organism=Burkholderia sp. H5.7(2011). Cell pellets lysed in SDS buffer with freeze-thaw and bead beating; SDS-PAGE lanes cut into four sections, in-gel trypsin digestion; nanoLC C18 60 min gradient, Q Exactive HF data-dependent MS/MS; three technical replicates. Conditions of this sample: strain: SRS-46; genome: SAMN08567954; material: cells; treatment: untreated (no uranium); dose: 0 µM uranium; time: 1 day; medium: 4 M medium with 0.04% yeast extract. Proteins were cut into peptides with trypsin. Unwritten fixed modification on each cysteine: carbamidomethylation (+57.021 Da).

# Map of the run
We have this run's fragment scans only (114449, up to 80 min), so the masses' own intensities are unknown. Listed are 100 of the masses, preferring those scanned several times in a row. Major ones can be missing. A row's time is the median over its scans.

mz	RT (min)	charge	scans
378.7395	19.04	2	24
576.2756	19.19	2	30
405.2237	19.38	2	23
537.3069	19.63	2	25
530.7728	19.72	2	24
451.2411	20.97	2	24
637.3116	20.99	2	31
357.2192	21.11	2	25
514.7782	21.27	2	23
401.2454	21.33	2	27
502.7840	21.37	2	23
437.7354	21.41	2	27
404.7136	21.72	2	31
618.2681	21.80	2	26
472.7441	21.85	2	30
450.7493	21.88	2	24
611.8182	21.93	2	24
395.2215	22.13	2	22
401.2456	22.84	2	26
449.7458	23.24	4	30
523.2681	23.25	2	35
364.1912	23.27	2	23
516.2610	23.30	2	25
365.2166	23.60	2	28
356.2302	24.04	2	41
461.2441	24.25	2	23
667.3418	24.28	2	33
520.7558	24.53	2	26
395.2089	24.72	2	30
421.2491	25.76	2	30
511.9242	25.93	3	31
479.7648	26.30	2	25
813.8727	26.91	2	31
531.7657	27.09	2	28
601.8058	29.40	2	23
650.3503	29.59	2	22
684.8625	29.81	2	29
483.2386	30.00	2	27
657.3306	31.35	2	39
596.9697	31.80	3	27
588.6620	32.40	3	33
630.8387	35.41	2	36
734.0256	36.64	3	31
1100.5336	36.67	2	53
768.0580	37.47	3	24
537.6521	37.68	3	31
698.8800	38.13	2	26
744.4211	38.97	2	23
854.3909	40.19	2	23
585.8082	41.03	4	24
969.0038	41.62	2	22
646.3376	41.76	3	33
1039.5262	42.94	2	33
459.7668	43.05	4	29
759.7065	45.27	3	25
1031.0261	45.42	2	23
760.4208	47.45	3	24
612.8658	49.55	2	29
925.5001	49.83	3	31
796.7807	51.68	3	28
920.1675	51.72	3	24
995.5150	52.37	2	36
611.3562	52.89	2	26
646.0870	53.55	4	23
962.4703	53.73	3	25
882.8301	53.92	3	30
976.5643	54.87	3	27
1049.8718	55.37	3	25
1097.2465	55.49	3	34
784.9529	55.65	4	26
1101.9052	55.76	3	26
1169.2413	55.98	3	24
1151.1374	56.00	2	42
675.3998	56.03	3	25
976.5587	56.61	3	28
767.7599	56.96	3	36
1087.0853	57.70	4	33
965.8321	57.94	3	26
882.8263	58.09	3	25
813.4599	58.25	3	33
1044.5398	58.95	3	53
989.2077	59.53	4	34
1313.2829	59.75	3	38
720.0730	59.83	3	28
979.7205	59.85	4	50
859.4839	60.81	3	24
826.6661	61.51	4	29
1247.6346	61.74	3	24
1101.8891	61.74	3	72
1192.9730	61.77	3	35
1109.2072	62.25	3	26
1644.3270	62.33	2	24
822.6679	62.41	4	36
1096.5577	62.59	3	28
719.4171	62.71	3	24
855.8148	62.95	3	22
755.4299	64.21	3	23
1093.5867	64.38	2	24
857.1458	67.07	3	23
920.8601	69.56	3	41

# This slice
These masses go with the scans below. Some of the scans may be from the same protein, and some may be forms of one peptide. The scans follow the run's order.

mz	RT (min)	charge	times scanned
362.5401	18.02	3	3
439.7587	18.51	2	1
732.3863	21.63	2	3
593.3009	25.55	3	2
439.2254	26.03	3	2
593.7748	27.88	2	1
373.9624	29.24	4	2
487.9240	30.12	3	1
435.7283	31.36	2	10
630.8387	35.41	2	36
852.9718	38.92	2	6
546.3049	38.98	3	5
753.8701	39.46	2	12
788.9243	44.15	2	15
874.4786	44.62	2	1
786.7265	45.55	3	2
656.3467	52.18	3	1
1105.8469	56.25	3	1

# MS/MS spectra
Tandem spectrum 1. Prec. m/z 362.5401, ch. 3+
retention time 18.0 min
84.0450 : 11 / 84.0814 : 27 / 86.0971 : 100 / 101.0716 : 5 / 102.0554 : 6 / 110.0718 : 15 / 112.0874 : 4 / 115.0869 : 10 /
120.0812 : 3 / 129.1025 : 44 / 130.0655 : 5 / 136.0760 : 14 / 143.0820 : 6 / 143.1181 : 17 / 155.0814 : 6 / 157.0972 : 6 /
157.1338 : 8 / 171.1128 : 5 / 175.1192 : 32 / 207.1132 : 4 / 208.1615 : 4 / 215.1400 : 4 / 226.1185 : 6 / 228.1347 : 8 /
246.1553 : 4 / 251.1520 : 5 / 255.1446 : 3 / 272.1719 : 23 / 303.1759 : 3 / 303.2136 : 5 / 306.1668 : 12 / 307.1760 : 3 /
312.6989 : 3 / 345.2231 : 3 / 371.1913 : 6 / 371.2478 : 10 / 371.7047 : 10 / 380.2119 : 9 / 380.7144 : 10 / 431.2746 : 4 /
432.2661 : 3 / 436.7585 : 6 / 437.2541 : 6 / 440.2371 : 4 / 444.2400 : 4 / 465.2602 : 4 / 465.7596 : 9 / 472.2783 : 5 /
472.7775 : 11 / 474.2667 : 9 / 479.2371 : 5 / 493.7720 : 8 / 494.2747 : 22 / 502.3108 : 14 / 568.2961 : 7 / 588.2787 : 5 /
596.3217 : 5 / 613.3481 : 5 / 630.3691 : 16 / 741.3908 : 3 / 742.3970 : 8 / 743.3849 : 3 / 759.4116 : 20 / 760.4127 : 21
Fragment matches:
ion	m/z
E-H2O immonium	84.05
K-NH3 immonium	84.08
L/I immonium	86.10
Q immonium	101.07
E immonium	102.06
R-NH3 immonium	112.09
a2	129.10
internal GI-CO	143.12
b2	157.10
internal GI	171.11
y1	175.12
internal GGI	228.13
y2	303.21
y5-NH3 2+	307.18
internal IEQ	371.19
y6 2+	380.21
y3	431.27
y7 2+	436.76
y8 2+	465.26
y9 2+	493.77
y4	502.31
y5-NH3	613.35
y5	630.37
y6-H2O	741.39
y6-NH3	742.40
y6	759.41
ID: VGGIEQAQKR
Probability: 0.99
Next best: none in contention
Protein: DEAD/DEAH box helicase (VL15_02970, A0A0J5X5V3, Burkholderia cepacia)

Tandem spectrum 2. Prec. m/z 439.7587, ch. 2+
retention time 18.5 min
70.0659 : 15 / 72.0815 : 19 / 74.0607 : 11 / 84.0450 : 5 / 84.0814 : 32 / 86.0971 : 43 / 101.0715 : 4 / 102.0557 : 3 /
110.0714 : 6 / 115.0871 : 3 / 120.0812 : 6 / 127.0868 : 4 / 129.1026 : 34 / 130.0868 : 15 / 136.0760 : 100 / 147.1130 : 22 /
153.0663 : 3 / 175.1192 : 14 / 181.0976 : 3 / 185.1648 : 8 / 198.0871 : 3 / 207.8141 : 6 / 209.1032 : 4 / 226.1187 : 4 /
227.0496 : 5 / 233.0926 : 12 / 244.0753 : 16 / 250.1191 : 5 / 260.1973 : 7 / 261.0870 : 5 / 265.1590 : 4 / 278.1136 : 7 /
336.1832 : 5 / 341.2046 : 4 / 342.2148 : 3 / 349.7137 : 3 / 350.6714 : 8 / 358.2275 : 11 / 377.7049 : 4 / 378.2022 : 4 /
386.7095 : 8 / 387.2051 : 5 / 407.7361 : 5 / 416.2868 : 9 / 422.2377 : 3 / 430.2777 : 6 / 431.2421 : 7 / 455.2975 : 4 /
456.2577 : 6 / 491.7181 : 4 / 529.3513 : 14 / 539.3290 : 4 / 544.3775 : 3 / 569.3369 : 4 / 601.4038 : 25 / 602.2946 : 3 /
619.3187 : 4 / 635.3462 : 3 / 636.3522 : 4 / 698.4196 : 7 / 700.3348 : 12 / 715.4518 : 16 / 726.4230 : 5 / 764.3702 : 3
Fragment matches:
ion	m/z
V immonium	72.08
K-NH3 immonium	84.08
L/I immonium	86.10
y1-H2O	129.10
y1-NH3	130.09
Y immonium	136.08
y1	147.11
a2	250.12
y2	260.20
b2-NH3	261.09
b2	278.11
internal GKGV	342.21
y7-NH3 2+	349.71
y7 2+	358.23
y4	416.29
p-NH3 2+	431.24
y5	544.38
y6	601.40
b6-NH3	602.29
b6	619.32
y7-NH3	698.42
y7	715.45
ID: YNGKGVLK
Probability: 0.99
Next best: none in contention
Protein: Enolase (eno, A0AA88Z326, Burkholderia cepacia)

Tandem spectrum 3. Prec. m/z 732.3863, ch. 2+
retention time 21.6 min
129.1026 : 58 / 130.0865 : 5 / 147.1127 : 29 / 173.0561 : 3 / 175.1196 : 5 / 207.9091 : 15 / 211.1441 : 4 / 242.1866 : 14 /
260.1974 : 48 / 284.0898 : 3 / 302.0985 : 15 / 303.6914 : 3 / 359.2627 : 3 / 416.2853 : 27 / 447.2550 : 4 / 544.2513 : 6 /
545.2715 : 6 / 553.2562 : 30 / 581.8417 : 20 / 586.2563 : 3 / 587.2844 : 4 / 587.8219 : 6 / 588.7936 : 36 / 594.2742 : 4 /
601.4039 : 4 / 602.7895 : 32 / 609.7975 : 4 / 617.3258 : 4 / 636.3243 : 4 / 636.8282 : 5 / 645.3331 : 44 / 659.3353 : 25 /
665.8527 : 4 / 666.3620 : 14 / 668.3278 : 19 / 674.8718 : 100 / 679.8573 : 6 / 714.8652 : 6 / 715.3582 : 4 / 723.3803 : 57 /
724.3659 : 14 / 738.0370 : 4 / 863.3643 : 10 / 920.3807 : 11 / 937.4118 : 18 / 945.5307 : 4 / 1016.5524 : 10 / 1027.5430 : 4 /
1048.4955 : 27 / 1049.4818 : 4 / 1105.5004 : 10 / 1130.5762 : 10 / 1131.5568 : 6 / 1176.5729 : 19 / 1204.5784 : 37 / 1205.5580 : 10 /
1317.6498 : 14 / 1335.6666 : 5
Against scan 2, this peptide measures about 585.26 Da heavier. Recurring here: that scan's y1, y2, y4 and y6. Moved by the same mass: that scan's b2 to 863.36 (b8 here), b6 to 1204.58 (b12 here).
Fragment matches:
ion	m/z
y1-H2O	129.10
y1-NH3	130.09
y1	147.11
b2	173.06
y2-H2O	242.19
y2	260.20
b3-H2O	284.09
b3	302.10
y3	359.26
y4	416.29
b11-H2O 2+	544.25
b11 2+	553.26
y11 2+	581.84
b6	586.26
b12-NH3 2+	594.27
y6	601.40
b12 2+	602.79
b13 2+	659.34
y13-NH3 2+	666.36
y13 2+	674.87
p-H2O 2+	723.38
b8	863.36
b9	920.38
b10	1048.50
b11	1105.50
a12	1176.57
b12	1204.58
b13	1317.65
ID: DGEAGRYNGKGVLK
Probability: 0.99
Next best: none in contention
Protein: Enolase (eno, A0AA88Z326, Burkholderia cepacia)

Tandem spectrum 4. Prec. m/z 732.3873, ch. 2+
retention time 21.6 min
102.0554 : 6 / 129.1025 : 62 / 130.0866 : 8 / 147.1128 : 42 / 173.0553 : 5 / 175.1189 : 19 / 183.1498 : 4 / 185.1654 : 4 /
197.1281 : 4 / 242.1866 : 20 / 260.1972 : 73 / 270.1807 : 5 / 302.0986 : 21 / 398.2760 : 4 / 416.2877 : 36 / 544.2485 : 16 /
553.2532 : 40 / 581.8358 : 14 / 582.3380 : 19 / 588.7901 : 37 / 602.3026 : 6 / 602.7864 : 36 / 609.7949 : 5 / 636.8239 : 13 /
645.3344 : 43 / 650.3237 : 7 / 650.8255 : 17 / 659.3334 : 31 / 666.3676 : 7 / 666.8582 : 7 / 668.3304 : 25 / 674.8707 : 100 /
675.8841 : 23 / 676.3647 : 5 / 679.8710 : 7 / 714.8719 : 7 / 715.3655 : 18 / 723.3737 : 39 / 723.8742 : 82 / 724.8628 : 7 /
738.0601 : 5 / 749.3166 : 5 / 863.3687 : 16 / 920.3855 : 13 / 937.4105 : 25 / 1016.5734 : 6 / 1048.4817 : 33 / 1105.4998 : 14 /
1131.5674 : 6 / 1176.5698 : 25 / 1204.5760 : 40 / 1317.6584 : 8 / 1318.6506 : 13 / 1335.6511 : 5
Same precursor as scan 3 and at about the same time. Recurring here: scan 3's b12 2+, b13, b13 2+, y1, y2, y4, y11 2+ and y13 2+.
Fragment matches:
ion	m/z
E immonium	102.06
y1-H2O	129.10
y1-NH3	130.09
y1	147.11
b2	173.06
y2-H2O	242.19
y2	260.20
internal GVL	270.18
b3	302.10
y4-H2O	398.28
y4	416.29
b11-H2O 2+	544.25
b11 2+	553.25
y11 2+	581.84
y11 2+ iso1	582.34
b12 2+	602.79
b13-H2O 2+	650.32
b13-NH3 2+	650.83
b13 2+	659.33
y13-NH3 2+	666.37
y13 2+	674.87
p-H2O 2+	723.37
p-NH3 2+	723.87
b7	749.32
b8	863.37
b9	920.39
b10	1048.48
b11	1105.50
a12	1176.57
b12	1204.58
b13	1317.66
ID: DGEAGRYNGKGVLK
Probability: 0.99
Next best: none in contention
Protein: Enolase (eno, A0AA88Z326, Burkholderia cepacia)

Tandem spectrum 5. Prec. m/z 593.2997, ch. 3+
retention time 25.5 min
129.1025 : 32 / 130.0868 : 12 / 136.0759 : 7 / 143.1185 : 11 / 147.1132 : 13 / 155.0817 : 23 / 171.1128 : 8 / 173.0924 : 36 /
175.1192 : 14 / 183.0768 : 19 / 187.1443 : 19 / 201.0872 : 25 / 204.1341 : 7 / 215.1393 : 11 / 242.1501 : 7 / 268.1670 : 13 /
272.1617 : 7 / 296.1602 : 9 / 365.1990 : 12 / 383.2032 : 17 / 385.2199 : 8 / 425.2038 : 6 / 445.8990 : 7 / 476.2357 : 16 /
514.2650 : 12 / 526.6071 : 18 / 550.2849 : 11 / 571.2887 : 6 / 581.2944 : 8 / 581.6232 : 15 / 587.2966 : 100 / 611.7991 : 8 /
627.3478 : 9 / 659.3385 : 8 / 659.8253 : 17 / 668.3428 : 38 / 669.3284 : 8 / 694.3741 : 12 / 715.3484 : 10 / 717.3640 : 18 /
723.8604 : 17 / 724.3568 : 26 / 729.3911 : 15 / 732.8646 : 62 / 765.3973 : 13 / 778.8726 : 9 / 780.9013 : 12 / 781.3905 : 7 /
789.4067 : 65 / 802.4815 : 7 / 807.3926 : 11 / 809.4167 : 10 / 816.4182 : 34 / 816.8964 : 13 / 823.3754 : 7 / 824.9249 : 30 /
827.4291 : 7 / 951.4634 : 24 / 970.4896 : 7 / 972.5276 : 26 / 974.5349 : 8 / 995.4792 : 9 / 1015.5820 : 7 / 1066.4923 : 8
Fragment matches:
ion	m/z
y1-H2O	129.10
y1-NH3	130.09
Y immonium	136.08
y1	147.11
a2	173.09
b2-H2O	183.08
b2	201.09
y2	204.13
b3-H2O	296.16
y7 2+	383.20
internal LRD	385.22
b4-H2O	425.20
y9 2+	476.24
internal ELRD	514.27
y14 3+	526.61
y15 3+	550.28
p-H2O 3+	587.30
y11 2+	611.80
y12-H2O 2+	659.34
y12-NH3 2+	659.83
y12 2+	668.34
y13-H2O 2+	723.86
y13-NH3 2+	724.36
y13 2+	732.86
y7	765.40
b14-H2O 2+	778.87
y14-NH3 2+	780.90
y14 2+	789.41
b15-H2O 2+	807.39
b7-H2O	809.42
y15-NH3 2+	816.42
y15 2+	824.92
b7	827.43
y9	951.46
b9-H2O	995.48
y10	1066.49
ID: EAIELRDGEAGRYNGK
Probability: 0.99
Next best: none in contention
Protein: Enolase (eno, A0AA88Z326, Burkholderia cepacia)

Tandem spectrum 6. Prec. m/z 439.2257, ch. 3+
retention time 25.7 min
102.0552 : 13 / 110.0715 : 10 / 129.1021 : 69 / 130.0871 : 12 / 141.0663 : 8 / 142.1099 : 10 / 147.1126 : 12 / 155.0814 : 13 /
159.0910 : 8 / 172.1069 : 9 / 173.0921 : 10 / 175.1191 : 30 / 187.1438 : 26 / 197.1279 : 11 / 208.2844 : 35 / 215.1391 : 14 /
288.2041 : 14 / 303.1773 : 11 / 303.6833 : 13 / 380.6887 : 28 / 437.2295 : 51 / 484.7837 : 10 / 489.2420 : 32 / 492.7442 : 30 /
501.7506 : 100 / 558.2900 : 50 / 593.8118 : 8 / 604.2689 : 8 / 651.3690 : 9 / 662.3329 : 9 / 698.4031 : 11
Relative to scan 5, this peptide measures about 462.22 Da lighter. Shifted by that mass, divided by the ion's charge: that scan's y7 to 303.18 (y3 here), y9 to 489.24 (y5 here), y10 to 604.27 (y6 here), y11 2+ to 380.69 (y7 2+ here), y12 2+ to 437.23 (y8 2+ here).
Fragment matches:
ion	m/z
a1	102.06
a2	173.09
y1	175.12
y3	303.18
y7 2+	380.69
y8 2+	437.23
y5	489.24
y9-H2O 2+	492.74
y9 2+	501.75
y10 2+	558.29
y11 2+	593.81
y6	604.27
ID: EAIELRDGEAGR
Probability: 0.99
Next best: none in contention
Protein: Enolase (eno, A0AA88Z326, Burkholderia cepacia)

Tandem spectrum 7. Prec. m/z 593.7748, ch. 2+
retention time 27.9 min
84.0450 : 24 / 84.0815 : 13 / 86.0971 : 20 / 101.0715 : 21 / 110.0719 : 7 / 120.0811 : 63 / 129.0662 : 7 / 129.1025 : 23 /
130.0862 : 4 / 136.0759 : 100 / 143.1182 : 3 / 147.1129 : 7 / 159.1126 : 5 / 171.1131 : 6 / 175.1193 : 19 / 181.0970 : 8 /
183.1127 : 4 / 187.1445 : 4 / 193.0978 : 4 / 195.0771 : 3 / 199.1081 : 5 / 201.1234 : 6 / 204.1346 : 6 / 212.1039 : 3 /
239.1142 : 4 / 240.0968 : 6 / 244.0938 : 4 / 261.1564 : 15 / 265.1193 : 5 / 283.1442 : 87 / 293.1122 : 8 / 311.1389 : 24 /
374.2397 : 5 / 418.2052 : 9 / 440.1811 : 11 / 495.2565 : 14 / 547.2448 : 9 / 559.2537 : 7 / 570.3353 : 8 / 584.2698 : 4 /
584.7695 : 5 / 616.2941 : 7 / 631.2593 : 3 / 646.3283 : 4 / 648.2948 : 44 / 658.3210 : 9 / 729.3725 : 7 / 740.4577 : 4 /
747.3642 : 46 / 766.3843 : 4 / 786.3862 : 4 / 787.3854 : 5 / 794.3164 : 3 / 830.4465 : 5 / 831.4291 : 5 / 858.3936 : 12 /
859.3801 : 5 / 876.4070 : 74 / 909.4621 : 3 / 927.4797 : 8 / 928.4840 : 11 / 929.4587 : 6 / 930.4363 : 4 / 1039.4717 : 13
Fragment matches:
ion	m/z
E-H2O immonium	84.05
F immonium	120.08
Y immonium	136.08
y1	175.12
internal VT-H2O	183.11
internal VT	201.12
internal EN	244.09
y4-H2O 2+	265.12
a2	283.14
internal YE	293.11
b2	311.14
y3	418.21
b3	440.18
y4	547.24
p-H2O 2+	584.77
y5	648.29
y6	747.36
y7-H2O	858.39
y7-NH3	859.38
y7	876.41
y8	1039.47
ID: FYEVTENER
Probability: 0.99
Next best: none in contention
Protein: DEAD/DEAH box helicase (VL15_02970, A0A0J5X5V3, Burkholderia cepacia)

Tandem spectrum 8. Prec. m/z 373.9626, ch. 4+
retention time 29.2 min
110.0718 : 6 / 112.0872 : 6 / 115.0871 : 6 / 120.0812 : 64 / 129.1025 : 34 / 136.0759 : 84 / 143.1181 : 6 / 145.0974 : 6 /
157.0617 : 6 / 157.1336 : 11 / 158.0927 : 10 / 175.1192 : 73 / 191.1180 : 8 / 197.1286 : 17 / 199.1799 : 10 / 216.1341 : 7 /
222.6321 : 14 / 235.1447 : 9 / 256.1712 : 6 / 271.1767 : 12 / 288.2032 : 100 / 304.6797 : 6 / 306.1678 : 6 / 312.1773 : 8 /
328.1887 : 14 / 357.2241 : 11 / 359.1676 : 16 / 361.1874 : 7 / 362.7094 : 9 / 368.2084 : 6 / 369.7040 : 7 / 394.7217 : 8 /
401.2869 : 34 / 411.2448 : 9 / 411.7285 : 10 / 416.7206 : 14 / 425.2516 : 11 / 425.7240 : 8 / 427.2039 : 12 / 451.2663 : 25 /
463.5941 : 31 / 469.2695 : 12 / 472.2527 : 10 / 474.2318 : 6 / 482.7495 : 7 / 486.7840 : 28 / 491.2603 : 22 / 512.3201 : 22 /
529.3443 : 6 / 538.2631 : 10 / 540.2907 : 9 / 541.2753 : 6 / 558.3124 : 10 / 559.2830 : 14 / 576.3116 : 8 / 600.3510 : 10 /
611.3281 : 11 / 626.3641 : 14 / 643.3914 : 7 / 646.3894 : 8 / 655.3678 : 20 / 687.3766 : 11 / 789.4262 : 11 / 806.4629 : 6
Fragment matches:
ion	m/z
R-NH3 immonium	112.09
Y immonium	136.08
y1-NH3	158.09
y1	175.12
internal SK	216.13
y2-NH3	271.18
y2	288.20
internal RIS	357.22
b3	359.17
p-NH3 4+	369.70
y3	401.29
b7-H2O 2+	416.72
b7 2+	425.72
y11 3+	469.27
b4	472.25
b8-NH3 2+	474.23
b8 2+	482.75
y4-NH3	512.32
y4	529.34
b9-NH3 2+	538.26
b5-H2O	541.28
b5	559.28
y5-NH3	626.36
y5	643.39
b6	687.38
y6-NH3	789.43
y6	806.46
ID: SDRISKYNQLLR
Probability: 0.99
Next best: none in contention
Protein: Enolase (eno, A0AA88Z326, Burkholderia cepacia)

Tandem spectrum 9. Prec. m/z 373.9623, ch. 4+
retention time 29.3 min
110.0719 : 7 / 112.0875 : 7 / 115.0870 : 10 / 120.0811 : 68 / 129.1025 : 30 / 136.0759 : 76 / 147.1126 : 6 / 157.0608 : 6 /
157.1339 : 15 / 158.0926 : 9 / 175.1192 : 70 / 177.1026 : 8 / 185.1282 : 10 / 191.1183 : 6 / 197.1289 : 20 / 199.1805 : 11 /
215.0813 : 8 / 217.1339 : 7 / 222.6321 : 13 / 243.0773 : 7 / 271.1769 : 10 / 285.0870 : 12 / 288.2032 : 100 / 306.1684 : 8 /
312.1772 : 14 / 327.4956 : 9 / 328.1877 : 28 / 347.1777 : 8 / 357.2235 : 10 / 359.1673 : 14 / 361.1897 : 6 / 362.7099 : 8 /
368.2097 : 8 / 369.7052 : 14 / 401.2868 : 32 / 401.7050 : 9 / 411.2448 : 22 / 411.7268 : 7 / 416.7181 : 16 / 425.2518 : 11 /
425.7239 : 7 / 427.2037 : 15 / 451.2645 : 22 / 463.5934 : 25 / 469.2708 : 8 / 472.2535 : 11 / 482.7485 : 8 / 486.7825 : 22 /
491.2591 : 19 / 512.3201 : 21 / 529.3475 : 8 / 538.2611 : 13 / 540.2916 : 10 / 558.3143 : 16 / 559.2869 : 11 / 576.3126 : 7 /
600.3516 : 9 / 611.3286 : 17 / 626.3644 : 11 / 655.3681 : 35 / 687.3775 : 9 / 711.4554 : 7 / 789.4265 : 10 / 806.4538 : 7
The same precursor as scan 8 and at about the same time. The peaks in common include that scan's b7 2+, b8 2+, y1, y2, y3, y4, y6 and y11 3+.
Fragment matches:
ion	m/z
R-NH3 immonium	112.09
Y immonium	136.08
y1-NH3	158.09
y1	175.12
y2-NH3	271.18
y2	288.20
internal RIS	357.22
b3	359.17
p-NH3 4+	369.71
y3	401.29
b7-H2O 2+	416.72
b7 2+	425.72
y11 3+	469.27
b4	472.25
b8 2+	482.75
y4-NH3	512.32
y4	529.35
b9-NH3 2+	538.26
b5	559.29
y5-NH3	626.36
b6	687.38
y6-NH3	789.43
y6	806.45
ID: SDRISKYNQLLR
Probability: 0.99
Next best: none in contention
Protein: Enolase (eno, A0AA88Z326, Burkholderia cepacia)

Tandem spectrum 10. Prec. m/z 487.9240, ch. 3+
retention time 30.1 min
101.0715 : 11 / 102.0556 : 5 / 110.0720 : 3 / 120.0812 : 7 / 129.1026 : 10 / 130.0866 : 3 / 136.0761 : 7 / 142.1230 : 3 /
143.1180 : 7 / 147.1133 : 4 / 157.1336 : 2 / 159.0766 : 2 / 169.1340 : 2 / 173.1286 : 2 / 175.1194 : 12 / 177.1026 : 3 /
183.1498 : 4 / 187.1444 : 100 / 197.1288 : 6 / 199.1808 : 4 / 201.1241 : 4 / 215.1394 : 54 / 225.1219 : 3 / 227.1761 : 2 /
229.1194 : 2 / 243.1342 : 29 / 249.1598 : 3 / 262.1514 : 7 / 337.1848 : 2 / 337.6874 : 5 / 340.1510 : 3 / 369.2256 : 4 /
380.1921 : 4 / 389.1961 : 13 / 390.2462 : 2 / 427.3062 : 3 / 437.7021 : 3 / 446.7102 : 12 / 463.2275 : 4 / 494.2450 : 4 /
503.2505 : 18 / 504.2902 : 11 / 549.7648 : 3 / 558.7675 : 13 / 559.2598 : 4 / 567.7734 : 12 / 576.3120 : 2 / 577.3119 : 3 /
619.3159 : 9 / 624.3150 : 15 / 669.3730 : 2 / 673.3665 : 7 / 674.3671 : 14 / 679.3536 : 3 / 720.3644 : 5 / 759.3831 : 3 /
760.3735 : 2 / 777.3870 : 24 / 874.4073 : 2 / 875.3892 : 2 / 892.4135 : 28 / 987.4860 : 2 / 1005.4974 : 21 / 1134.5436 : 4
Fragment matches:
ion	m/z
E immonium	102.06
internal GT	159.08
y1	175.12
a2	187.14
b2-H2O	197.13
internal LL-CO	199.18
internal LD-CO	201.12
b2	215.14
internal LE-H2O	225.12
internal LL	227.18
internal LD	229.12
internal LE	243.13
y2	262.15
y7-H2O 2+	380.19
y7 2+	389.20
y3	390.25
y8-H2O 2+	437.70
y8 2+	446.71
y9-H2O 2+	494.25
y9 2+	503.25
y4	504.29
y10-H2O 2+	558.77
y10-NH3 2+	559.26
y10 2+	567.77
y5	619.32
y11 2+	624.32
y6	720.36
y7	777.39
y8-H2O	874.41
y8-NH3	875.39
y8	892.41
y9-H2O	987.49
y9	1005.50
y10	1134.54
ID: TLLELDGTDNKSR
Probability: 0.99
Next best: none in contention
Protein: Enolase (eno, A0AA88Z326, Burkholderia cepacia)

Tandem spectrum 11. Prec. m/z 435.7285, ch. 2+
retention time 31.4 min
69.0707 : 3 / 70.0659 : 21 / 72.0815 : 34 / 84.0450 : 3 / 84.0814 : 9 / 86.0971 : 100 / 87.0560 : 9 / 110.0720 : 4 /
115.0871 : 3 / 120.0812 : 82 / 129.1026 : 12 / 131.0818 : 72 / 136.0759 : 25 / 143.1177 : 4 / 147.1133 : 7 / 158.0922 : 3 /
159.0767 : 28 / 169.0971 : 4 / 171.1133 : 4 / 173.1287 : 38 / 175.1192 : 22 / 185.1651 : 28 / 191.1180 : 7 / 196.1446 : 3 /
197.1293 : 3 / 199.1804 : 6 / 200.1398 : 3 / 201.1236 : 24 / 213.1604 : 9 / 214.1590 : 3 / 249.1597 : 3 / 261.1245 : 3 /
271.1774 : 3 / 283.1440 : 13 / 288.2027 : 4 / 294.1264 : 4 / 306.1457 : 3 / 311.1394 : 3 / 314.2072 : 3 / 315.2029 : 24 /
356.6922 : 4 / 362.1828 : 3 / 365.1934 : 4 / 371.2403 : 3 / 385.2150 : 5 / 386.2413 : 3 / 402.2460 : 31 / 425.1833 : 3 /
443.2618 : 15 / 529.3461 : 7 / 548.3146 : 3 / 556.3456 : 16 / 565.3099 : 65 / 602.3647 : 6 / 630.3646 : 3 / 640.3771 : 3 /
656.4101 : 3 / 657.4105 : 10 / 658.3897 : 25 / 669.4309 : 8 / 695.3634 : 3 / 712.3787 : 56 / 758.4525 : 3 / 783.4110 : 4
Fragment matches:
ion	m/z
L/I immonium	86.10
N immonium	87.06
F immonium	120.08
a2	131.08
Y immonium	136.08
y1-NH3	158.09
b2	159.08
y1	175.12
y2-NH3	271.18
internal FY-CO	283.14
y2	288.20
b3	306.15
internal FY	311.14
y5 2+	356.69
y3	402.25
internal FYN	425.18
y4	565.31
y5	712.38
y6	783.41
ID: SAFYNLR
Probability: 0.99
Next best: none in contention
Protein: Enolase (eno, A0AA88Z326, Burkholderia cepacia)
Further peaks fit a co-eluting peptide: SLILGAPAK (2+), giving y1 147.11, b2 201.12, b3 314.21, y3 315.20, y4 386.24, y5 443.26, y6 556.35, y7 669.43

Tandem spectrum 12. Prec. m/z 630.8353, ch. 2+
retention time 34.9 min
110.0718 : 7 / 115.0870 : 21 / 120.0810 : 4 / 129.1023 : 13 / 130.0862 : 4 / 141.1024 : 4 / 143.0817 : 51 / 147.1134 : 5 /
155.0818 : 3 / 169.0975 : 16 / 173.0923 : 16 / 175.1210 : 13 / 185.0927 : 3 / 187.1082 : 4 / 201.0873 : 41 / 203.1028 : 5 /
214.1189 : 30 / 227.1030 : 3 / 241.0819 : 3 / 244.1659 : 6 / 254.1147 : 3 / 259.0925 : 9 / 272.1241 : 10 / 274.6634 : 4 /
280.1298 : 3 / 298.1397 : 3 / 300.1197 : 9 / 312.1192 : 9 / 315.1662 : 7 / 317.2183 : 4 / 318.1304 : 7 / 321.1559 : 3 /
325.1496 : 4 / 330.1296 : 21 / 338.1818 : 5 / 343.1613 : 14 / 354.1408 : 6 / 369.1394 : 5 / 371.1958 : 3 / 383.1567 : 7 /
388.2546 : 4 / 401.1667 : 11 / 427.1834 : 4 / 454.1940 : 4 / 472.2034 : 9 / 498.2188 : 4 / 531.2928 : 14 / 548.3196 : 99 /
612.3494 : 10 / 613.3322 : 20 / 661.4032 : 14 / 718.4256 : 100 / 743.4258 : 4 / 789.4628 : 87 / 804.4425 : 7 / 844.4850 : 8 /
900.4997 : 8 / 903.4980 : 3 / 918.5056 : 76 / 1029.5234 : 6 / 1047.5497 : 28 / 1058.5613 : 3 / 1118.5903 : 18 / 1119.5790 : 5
Fragment matches:
ion	m/z
a2	115.09
b2	143.08
internal AE-CO	173.09
y1	175.12
internal AE	201.09
b3	214.12
internal EE-H2O	241.08
internal AAE-H2O	254.11
internal EE	259.09
internal AAE	272.12
internal AEE-H2O	312.12
a4	315.17
y2-NH3	321.16
b4-H2O	325.15
internal AEE	330.13
y2	338.18
b4	343.16
internal EAGL	371.20
internal AAEE	401.17
b5-H2O	454.19
b5	472.20
y4-NH3	531.29
y4	548.32
y5	661.40
y6	718.43
y7	789.46
y8-H2O	900.50
y8	918.51
y9	1047.55
y10	1118.59
ID: AAAEEAGLPLYR
Probability: 0.99
Next best: none in contention
Protein: Enolase (eno, A0AA88Z326, Burkholderia cepacia)

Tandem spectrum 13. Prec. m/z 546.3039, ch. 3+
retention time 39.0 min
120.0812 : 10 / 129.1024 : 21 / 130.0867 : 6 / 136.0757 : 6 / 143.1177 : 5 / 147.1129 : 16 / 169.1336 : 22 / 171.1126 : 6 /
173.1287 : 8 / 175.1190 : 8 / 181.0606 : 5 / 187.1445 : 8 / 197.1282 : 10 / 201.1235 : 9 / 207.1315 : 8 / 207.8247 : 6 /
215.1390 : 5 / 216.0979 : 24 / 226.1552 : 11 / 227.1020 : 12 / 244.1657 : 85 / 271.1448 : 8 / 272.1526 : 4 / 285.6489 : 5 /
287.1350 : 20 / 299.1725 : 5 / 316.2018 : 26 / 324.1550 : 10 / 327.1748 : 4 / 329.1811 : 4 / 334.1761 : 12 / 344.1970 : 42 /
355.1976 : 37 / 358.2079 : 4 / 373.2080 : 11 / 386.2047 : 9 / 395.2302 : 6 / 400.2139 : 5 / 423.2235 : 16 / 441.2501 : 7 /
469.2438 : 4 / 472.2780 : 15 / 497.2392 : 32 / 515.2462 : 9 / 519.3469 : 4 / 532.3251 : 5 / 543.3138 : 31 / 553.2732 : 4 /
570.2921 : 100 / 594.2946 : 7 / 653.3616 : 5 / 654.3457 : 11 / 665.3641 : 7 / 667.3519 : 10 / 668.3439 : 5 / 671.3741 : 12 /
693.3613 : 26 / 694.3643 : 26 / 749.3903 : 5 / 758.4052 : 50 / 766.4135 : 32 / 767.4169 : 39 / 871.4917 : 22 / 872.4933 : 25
Fragment matches: nothing assigned
ID: unknown

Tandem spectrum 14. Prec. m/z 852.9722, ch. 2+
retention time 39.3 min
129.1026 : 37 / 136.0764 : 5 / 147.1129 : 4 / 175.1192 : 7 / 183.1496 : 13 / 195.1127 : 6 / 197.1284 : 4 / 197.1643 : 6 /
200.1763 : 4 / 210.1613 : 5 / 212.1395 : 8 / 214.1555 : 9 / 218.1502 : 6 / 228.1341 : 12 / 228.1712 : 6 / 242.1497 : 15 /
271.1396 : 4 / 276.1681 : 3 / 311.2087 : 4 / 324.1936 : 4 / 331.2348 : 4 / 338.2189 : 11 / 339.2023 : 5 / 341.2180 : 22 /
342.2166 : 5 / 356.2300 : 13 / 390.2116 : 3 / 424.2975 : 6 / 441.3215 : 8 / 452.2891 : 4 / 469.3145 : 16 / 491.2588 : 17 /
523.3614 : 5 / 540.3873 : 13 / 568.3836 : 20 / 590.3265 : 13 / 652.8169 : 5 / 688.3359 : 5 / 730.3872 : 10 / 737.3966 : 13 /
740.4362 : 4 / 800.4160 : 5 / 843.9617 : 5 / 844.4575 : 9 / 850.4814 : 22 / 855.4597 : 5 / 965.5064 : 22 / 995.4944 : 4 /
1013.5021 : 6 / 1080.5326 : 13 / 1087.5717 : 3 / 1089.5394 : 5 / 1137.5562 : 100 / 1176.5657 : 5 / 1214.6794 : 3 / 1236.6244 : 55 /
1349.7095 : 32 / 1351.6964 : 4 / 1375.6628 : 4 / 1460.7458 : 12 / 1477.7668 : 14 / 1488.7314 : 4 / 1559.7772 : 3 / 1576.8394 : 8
Fragment matches:
ion	m/z
y1	175.12
a2	200.18
b2-H2O	210.16
internal QL-CO	214.16
internal VQ	228.13
b2	228.17
internal QL	242.15
y2	276.17
b3-H2O	338.22
b3-NH3	339.20
internal VQL	341.22
b3	356.23
y3	390.21
a4	441.32
b4-NH3	452.29
b4	469.31
y4	491.26
a5	540.39
b5	568.38
y5	590.33
y13-H2O 2+	730.39
y6	737.40
b7	740.44
p-H2O 2+	843.96
p-NH3 2+	844.46
y7	850.48
b8	855.46
y8	965.51
y9	1080.53
y10	1137.56
b11	1214.68
y11	1236.62
y12	1349.71
y13-NH3	1460.75
y13	1477.77
y14	1576.84
ID: KVQLVGDDLFVTNTR
Probability: 0.99
Next best: none in contention
Protein: Enolase (eno, A0AA88Z326, Burkholderia cepacia)

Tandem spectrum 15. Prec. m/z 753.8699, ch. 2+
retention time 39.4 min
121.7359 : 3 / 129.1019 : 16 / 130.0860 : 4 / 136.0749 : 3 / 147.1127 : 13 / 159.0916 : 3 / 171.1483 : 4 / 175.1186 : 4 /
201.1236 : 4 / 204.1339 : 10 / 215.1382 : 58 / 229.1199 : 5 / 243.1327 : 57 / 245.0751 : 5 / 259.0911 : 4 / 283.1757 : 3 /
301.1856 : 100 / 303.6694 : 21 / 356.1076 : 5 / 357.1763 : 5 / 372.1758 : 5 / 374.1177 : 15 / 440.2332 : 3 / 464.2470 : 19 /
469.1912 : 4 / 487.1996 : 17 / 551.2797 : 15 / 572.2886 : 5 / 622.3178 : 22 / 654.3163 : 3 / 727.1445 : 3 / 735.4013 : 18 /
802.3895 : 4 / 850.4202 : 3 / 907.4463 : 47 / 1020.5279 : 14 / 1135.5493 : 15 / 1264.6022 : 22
Fragment matches:
ion	m/z
y1-H2O	129.10
y1-NH3	130.09
Y immonium	136.07
y1	147.11
y2	204.13
a2	215.14
b2	243.13
internal ED	245.08
internal EE	259.09
y3-H2O	283.18
y3	301.19
internal EED-H2O	356.11
internal GDIA	357.18
b3	372.18
internal EED	374.12
y4	464.25
b4-H2O	469.19
b4	487.20
y5	551.28
y6	622.32
y7	735.40
y8	850.42
y9	907.45
y10	1020.53
y11	1135.55
y12	1264.60
ID: IEEDLGDIASYPGK
Probability: 0.99
Next best: none in contention
Protein: Enolase (eno, A0AA88Z326, Burkholderia cepacia)

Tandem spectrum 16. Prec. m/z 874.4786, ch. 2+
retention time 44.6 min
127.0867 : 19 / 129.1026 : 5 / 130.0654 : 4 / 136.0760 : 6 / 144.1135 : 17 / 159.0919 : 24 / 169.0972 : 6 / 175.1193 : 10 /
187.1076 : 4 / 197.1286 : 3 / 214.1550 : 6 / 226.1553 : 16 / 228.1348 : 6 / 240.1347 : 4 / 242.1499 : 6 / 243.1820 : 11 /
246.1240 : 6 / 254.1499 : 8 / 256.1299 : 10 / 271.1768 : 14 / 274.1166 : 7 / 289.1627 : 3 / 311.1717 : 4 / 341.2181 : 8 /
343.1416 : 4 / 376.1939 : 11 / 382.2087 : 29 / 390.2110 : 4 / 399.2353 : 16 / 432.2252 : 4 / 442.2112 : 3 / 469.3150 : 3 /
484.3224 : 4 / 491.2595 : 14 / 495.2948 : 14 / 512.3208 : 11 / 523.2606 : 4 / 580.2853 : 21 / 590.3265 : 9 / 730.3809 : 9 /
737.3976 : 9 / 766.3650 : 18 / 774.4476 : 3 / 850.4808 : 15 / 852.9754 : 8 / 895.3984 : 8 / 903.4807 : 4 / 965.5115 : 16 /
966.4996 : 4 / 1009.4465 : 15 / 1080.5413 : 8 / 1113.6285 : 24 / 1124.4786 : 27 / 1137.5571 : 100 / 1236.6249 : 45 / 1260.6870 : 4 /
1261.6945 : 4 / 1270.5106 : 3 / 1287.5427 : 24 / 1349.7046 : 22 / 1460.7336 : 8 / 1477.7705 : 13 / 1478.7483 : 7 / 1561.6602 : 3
Compared with scan 14, this peptide measures about 43.01 Da heavier. Recurring here: that scan's y6, y7, y8, y9, y10, y11, y12 and y13. Moved by the same mass: that scan's b2 to 271.18, b3 to 399.24, b4 to 512.32.
Fragment matches:
ion	m/z
a1	144.11
y1	175.12
internal QL-CO	214.16
internal VQ	228.13
internal QL	242.15
a2	243.18
b2-NH3	254.15
b2	271.18
internal VQL	341.22
b3-NH3	382.21
y3	390.21
b3	399.24
a4	484.32
y4	491.26
b4-NH3	495.29
b4	512.32
y5	590.33
y13-H2O 2+	730.38
y6	737.40
y7	850.48
y8	965.51
y9	1080.54
y10	1137.56
y11	1236.62
y12	1349.70
y13-NH3	1460.73
y13	1477.77
ID: K(carb)VQLVGDDLFVTNTR
Probability: 0.90
Next best: none in contention
Protein: Enolase (eno, A0AA88Z326, Burkholderia cepacia)

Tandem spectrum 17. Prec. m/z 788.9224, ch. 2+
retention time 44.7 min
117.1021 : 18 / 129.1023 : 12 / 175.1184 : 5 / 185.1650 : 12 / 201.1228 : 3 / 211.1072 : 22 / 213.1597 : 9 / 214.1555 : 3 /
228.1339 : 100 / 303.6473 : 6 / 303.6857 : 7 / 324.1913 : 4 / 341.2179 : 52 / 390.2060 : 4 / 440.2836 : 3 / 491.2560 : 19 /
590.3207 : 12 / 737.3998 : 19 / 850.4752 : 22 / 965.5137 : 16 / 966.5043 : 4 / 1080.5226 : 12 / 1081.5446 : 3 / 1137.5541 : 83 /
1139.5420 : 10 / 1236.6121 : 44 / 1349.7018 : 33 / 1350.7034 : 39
Relative to scan 14, this peptide measures about 128.10 Da lighter. Shared peaks include that scan's y5, y6, y7, y8, y9, y10, y11 and y12. Shifted by that mass: that scan's b3 to 228.13 (b2 here), b4 to 341.22 (b3 here), b5 to 440.28 (b4 here).
Fragment matches:
ion	m/z
y1	175.12
internal LV-CO	185.17
internal VT	201.12
b2-NH3	211.11
internal LV	213.16
b2	228.13
b3-NH3	324.19
b3	341.22
y3	390.21
b4	440.28
y4	491.26
y5	590.32
y6	737.40
y7	850.48
y8	965.51
y9	1080.52
y10	1137.55
y11	1236.61
y12	1349.70
y12 iso1	1350.70
ID: VQLVGDDLFVTNTR
Probability: 0.99
Next best: none in contention
Protein: Enolase (eno, A0AA88Z326, Burkholderia cepacia)

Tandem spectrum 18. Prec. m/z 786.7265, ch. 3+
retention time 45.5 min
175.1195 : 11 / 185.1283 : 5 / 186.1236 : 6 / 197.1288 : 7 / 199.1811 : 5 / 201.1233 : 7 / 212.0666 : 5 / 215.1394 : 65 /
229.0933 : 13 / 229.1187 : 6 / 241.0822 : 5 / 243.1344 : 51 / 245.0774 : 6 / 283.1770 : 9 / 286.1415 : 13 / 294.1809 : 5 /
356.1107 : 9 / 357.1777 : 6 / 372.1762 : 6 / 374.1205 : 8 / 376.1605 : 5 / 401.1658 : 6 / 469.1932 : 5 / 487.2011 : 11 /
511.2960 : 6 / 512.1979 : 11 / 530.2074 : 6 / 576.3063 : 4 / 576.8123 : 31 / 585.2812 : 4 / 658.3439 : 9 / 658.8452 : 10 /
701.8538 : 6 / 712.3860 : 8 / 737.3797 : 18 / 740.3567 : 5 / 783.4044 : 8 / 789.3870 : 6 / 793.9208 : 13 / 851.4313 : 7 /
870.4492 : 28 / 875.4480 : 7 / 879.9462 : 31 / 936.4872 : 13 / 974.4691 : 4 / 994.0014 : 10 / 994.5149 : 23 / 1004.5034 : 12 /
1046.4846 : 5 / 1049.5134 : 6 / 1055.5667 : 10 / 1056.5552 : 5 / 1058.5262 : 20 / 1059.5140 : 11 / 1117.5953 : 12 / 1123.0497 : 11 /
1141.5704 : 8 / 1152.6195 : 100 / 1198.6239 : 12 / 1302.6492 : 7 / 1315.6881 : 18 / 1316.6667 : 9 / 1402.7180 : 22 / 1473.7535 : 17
Compared with scan 15, this peptide measures about 851.43 Da heavier. The peaks in common include that scan's b2, b3 and b4. Shifted by that mass: scan 15's y2 to 1055.57 (y9 here), y3 to 1152.62 (y10 here), y4 to 1315.69 (y11 here), y5 to 1402.72 (y12 here), y6 to 1473.75 (y13 here).
Fragment matches:
ion	m/z
y1	175.12
internal IA	185.13
internal GK	186.12
internal DL-CO	201.12
a2	215.14
internal DL	229.12
b2	243.13
internal ED	245.08
internal PGK	283.18
internal DLG	286.14
internal EED-H2O	356.11
internal GDIA	357.18
b3	372.18
internal EED	374.12
internal DLGD	401.17
b4-H2O	469.19
b4	487.20
y10 2+	576.81
y11 2+	658.34
y11 2+ iso1	658.85
y5	712.39
y13 2+	737.38
y14 2+	793.92
y15 2+	851.43
y7	870.45
y16 2+	879.95
y17 2+	936.49
y18 2+	994.00
y19-H2O 2+	1049.51
y9	1055.57
y19 2+	1058.53
y20 2+	1123.05
y10	1152.62
y11	1315.69
y12	1402.72
y13	1473.75
ID: IEEDLGDIASYPGKSAFYNLR
Probability: 0.99
Next best: none in contention
Protein: Enolase (eno, A0AA88Z326, Burkholderia cepacia)

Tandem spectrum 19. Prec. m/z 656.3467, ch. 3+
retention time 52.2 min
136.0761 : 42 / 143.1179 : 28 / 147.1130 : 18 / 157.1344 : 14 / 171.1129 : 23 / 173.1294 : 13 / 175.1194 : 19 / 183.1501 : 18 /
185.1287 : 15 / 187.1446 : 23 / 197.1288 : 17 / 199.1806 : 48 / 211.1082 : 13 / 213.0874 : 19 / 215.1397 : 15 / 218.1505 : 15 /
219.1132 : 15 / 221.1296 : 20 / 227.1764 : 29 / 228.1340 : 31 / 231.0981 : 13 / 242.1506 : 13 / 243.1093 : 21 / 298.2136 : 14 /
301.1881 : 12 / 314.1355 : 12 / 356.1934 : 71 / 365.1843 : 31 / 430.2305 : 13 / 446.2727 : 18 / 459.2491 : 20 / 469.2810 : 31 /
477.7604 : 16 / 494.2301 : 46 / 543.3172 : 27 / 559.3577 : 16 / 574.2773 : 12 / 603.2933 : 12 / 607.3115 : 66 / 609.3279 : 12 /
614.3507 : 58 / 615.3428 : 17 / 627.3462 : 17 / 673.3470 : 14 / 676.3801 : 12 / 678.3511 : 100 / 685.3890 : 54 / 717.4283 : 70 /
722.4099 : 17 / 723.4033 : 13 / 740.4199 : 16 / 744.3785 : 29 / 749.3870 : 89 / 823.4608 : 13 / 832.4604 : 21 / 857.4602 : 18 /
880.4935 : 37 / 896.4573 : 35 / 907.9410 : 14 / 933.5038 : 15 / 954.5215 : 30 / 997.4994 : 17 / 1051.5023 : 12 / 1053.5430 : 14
Fragment matches:
ion	m/z
internal IG-CO	143.12
y1	147.11
internal AI-CO	157.13
internal IG	171.11
internal AI	185.13
internal TL-CO	187.14
internal TL-H2O	197.13
b2-NH3	211.11
internal TE-H2O	213.09
internal TL	215.14
y2	218.15
internal FA	219.11
b2	228.13
internal TE	231.10
internal QI	242.15
internal NQ	243.11
y3-CH4SO	301.19
b3	356.19
y3	365.18
y4-CH4SO	430.23
b4	469.28
y4	494.23
y5-CH4SO	543.32
y5	607.31
b6-H2O	609.33
y6-CH4SO	614.35
b6	627.35
y6	678.35
y7-CH4SO	685.39
b7-NH3	723.40
y7	749.39
b8-H2O	823.46
y8-CH4SO	832.46
y8	896.46
y9-CH4SO	933.50
y9	997.50
ID: INQIGTLTETFAAIEM(ox)AK
Probability: 0.99
Next best: none in contention
Protein: Enolase (eno, A0AA88Z326, Burkholderia cepacia)

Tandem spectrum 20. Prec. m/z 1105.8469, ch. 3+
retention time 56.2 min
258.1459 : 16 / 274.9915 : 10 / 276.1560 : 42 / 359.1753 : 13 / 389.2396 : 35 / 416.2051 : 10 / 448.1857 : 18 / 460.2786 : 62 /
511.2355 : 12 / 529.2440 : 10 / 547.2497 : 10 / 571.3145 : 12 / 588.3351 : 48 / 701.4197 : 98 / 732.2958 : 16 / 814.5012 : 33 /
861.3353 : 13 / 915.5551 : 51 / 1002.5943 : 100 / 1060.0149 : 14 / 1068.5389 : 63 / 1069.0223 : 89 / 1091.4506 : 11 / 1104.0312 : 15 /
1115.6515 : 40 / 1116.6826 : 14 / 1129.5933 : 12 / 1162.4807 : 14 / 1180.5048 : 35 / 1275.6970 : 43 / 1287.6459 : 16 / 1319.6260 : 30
Fragment matches:
ion	m/z
y2-H2O	258.15
y2	276.16
y3	389.24
b5	448.19
y4	460.28
b6-H2O	529.24
b6	547.25
y5-NH3	571.31
y5	588.34
y6	701.42
y7	814.50
y8	915.56
y9	1002.59
y19-NH3 2+	1060.01
b12-H2O	1091.45
y20 2+	1104.03
y10	1115.65
b13-H2O	1162.48
b13	1180.50
y11	1275.70
ID: GMSTAVGDEGGFAPNFGSNDECLSTILQAIEK
Probability: 0.90
Next best: none in contention
Protein: Enolase (eno, A0AA88Z326, Burkholderia cepacia)

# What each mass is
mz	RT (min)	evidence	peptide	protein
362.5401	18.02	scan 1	VGGIEQAQKR	DEAD/DEAH box helicase (A0A0J5X5V3)
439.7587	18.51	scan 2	YNGKGVLK	eno
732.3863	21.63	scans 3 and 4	DGEAGRYNGKGVLK	eno
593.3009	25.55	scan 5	EAIELRDGEAGRYNGK	eno
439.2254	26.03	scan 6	EAIELRDGEAGR	eno
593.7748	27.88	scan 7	FYEVTENER	DEAD/DEAH box helicase (A0A0J5X5V3)
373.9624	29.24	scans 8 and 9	SDRISKYNQLLR	eno
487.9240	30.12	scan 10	TLLELDGTDNKSR	eno
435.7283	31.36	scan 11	SAFYNLR	eno
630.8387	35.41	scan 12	AAAEEAGLPLYR	eno
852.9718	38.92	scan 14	KVQLVGDDLFVTNTR	eno
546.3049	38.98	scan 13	unknown	-
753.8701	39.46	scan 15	IEEDLGDIASYPGK	eno
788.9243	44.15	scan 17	VQLVGDDLFVTNTR	eno
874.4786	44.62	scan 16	K(carb)VQLVGDDLFVTNTR	eno
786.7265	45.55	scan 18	IEEDLGDIASYPGKSAFYNLR	eno
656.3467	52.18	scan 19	INQIGTLTETFAAIEM(ox)AK	eno
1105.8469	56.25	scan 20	GMSTAVGDEGGFAPNFGSNDECLSTILQAIEK	eno

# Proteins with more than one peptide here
- Scans 1 and 7: 2 peptides of DEAD/DEAH box helicase (VL15_02970, A0A0J5X5V3, Burkholderia cepacia). These scans cover residues 224-232 and 357-366 of its 465 residues.
- Scans 2, 3, 4, 5, 6, 8, 9, 10, 11, 12, 14, 15, 16, 17, 18, 19 and 20: 14 peptides of Enolase (eno, A0AA88Z326, Burkholderia cepacia). These scans cover residues 47-66, 93-105, 121-132, 197-228, 306-320, 338-355 and 395-427 of its 427 residues.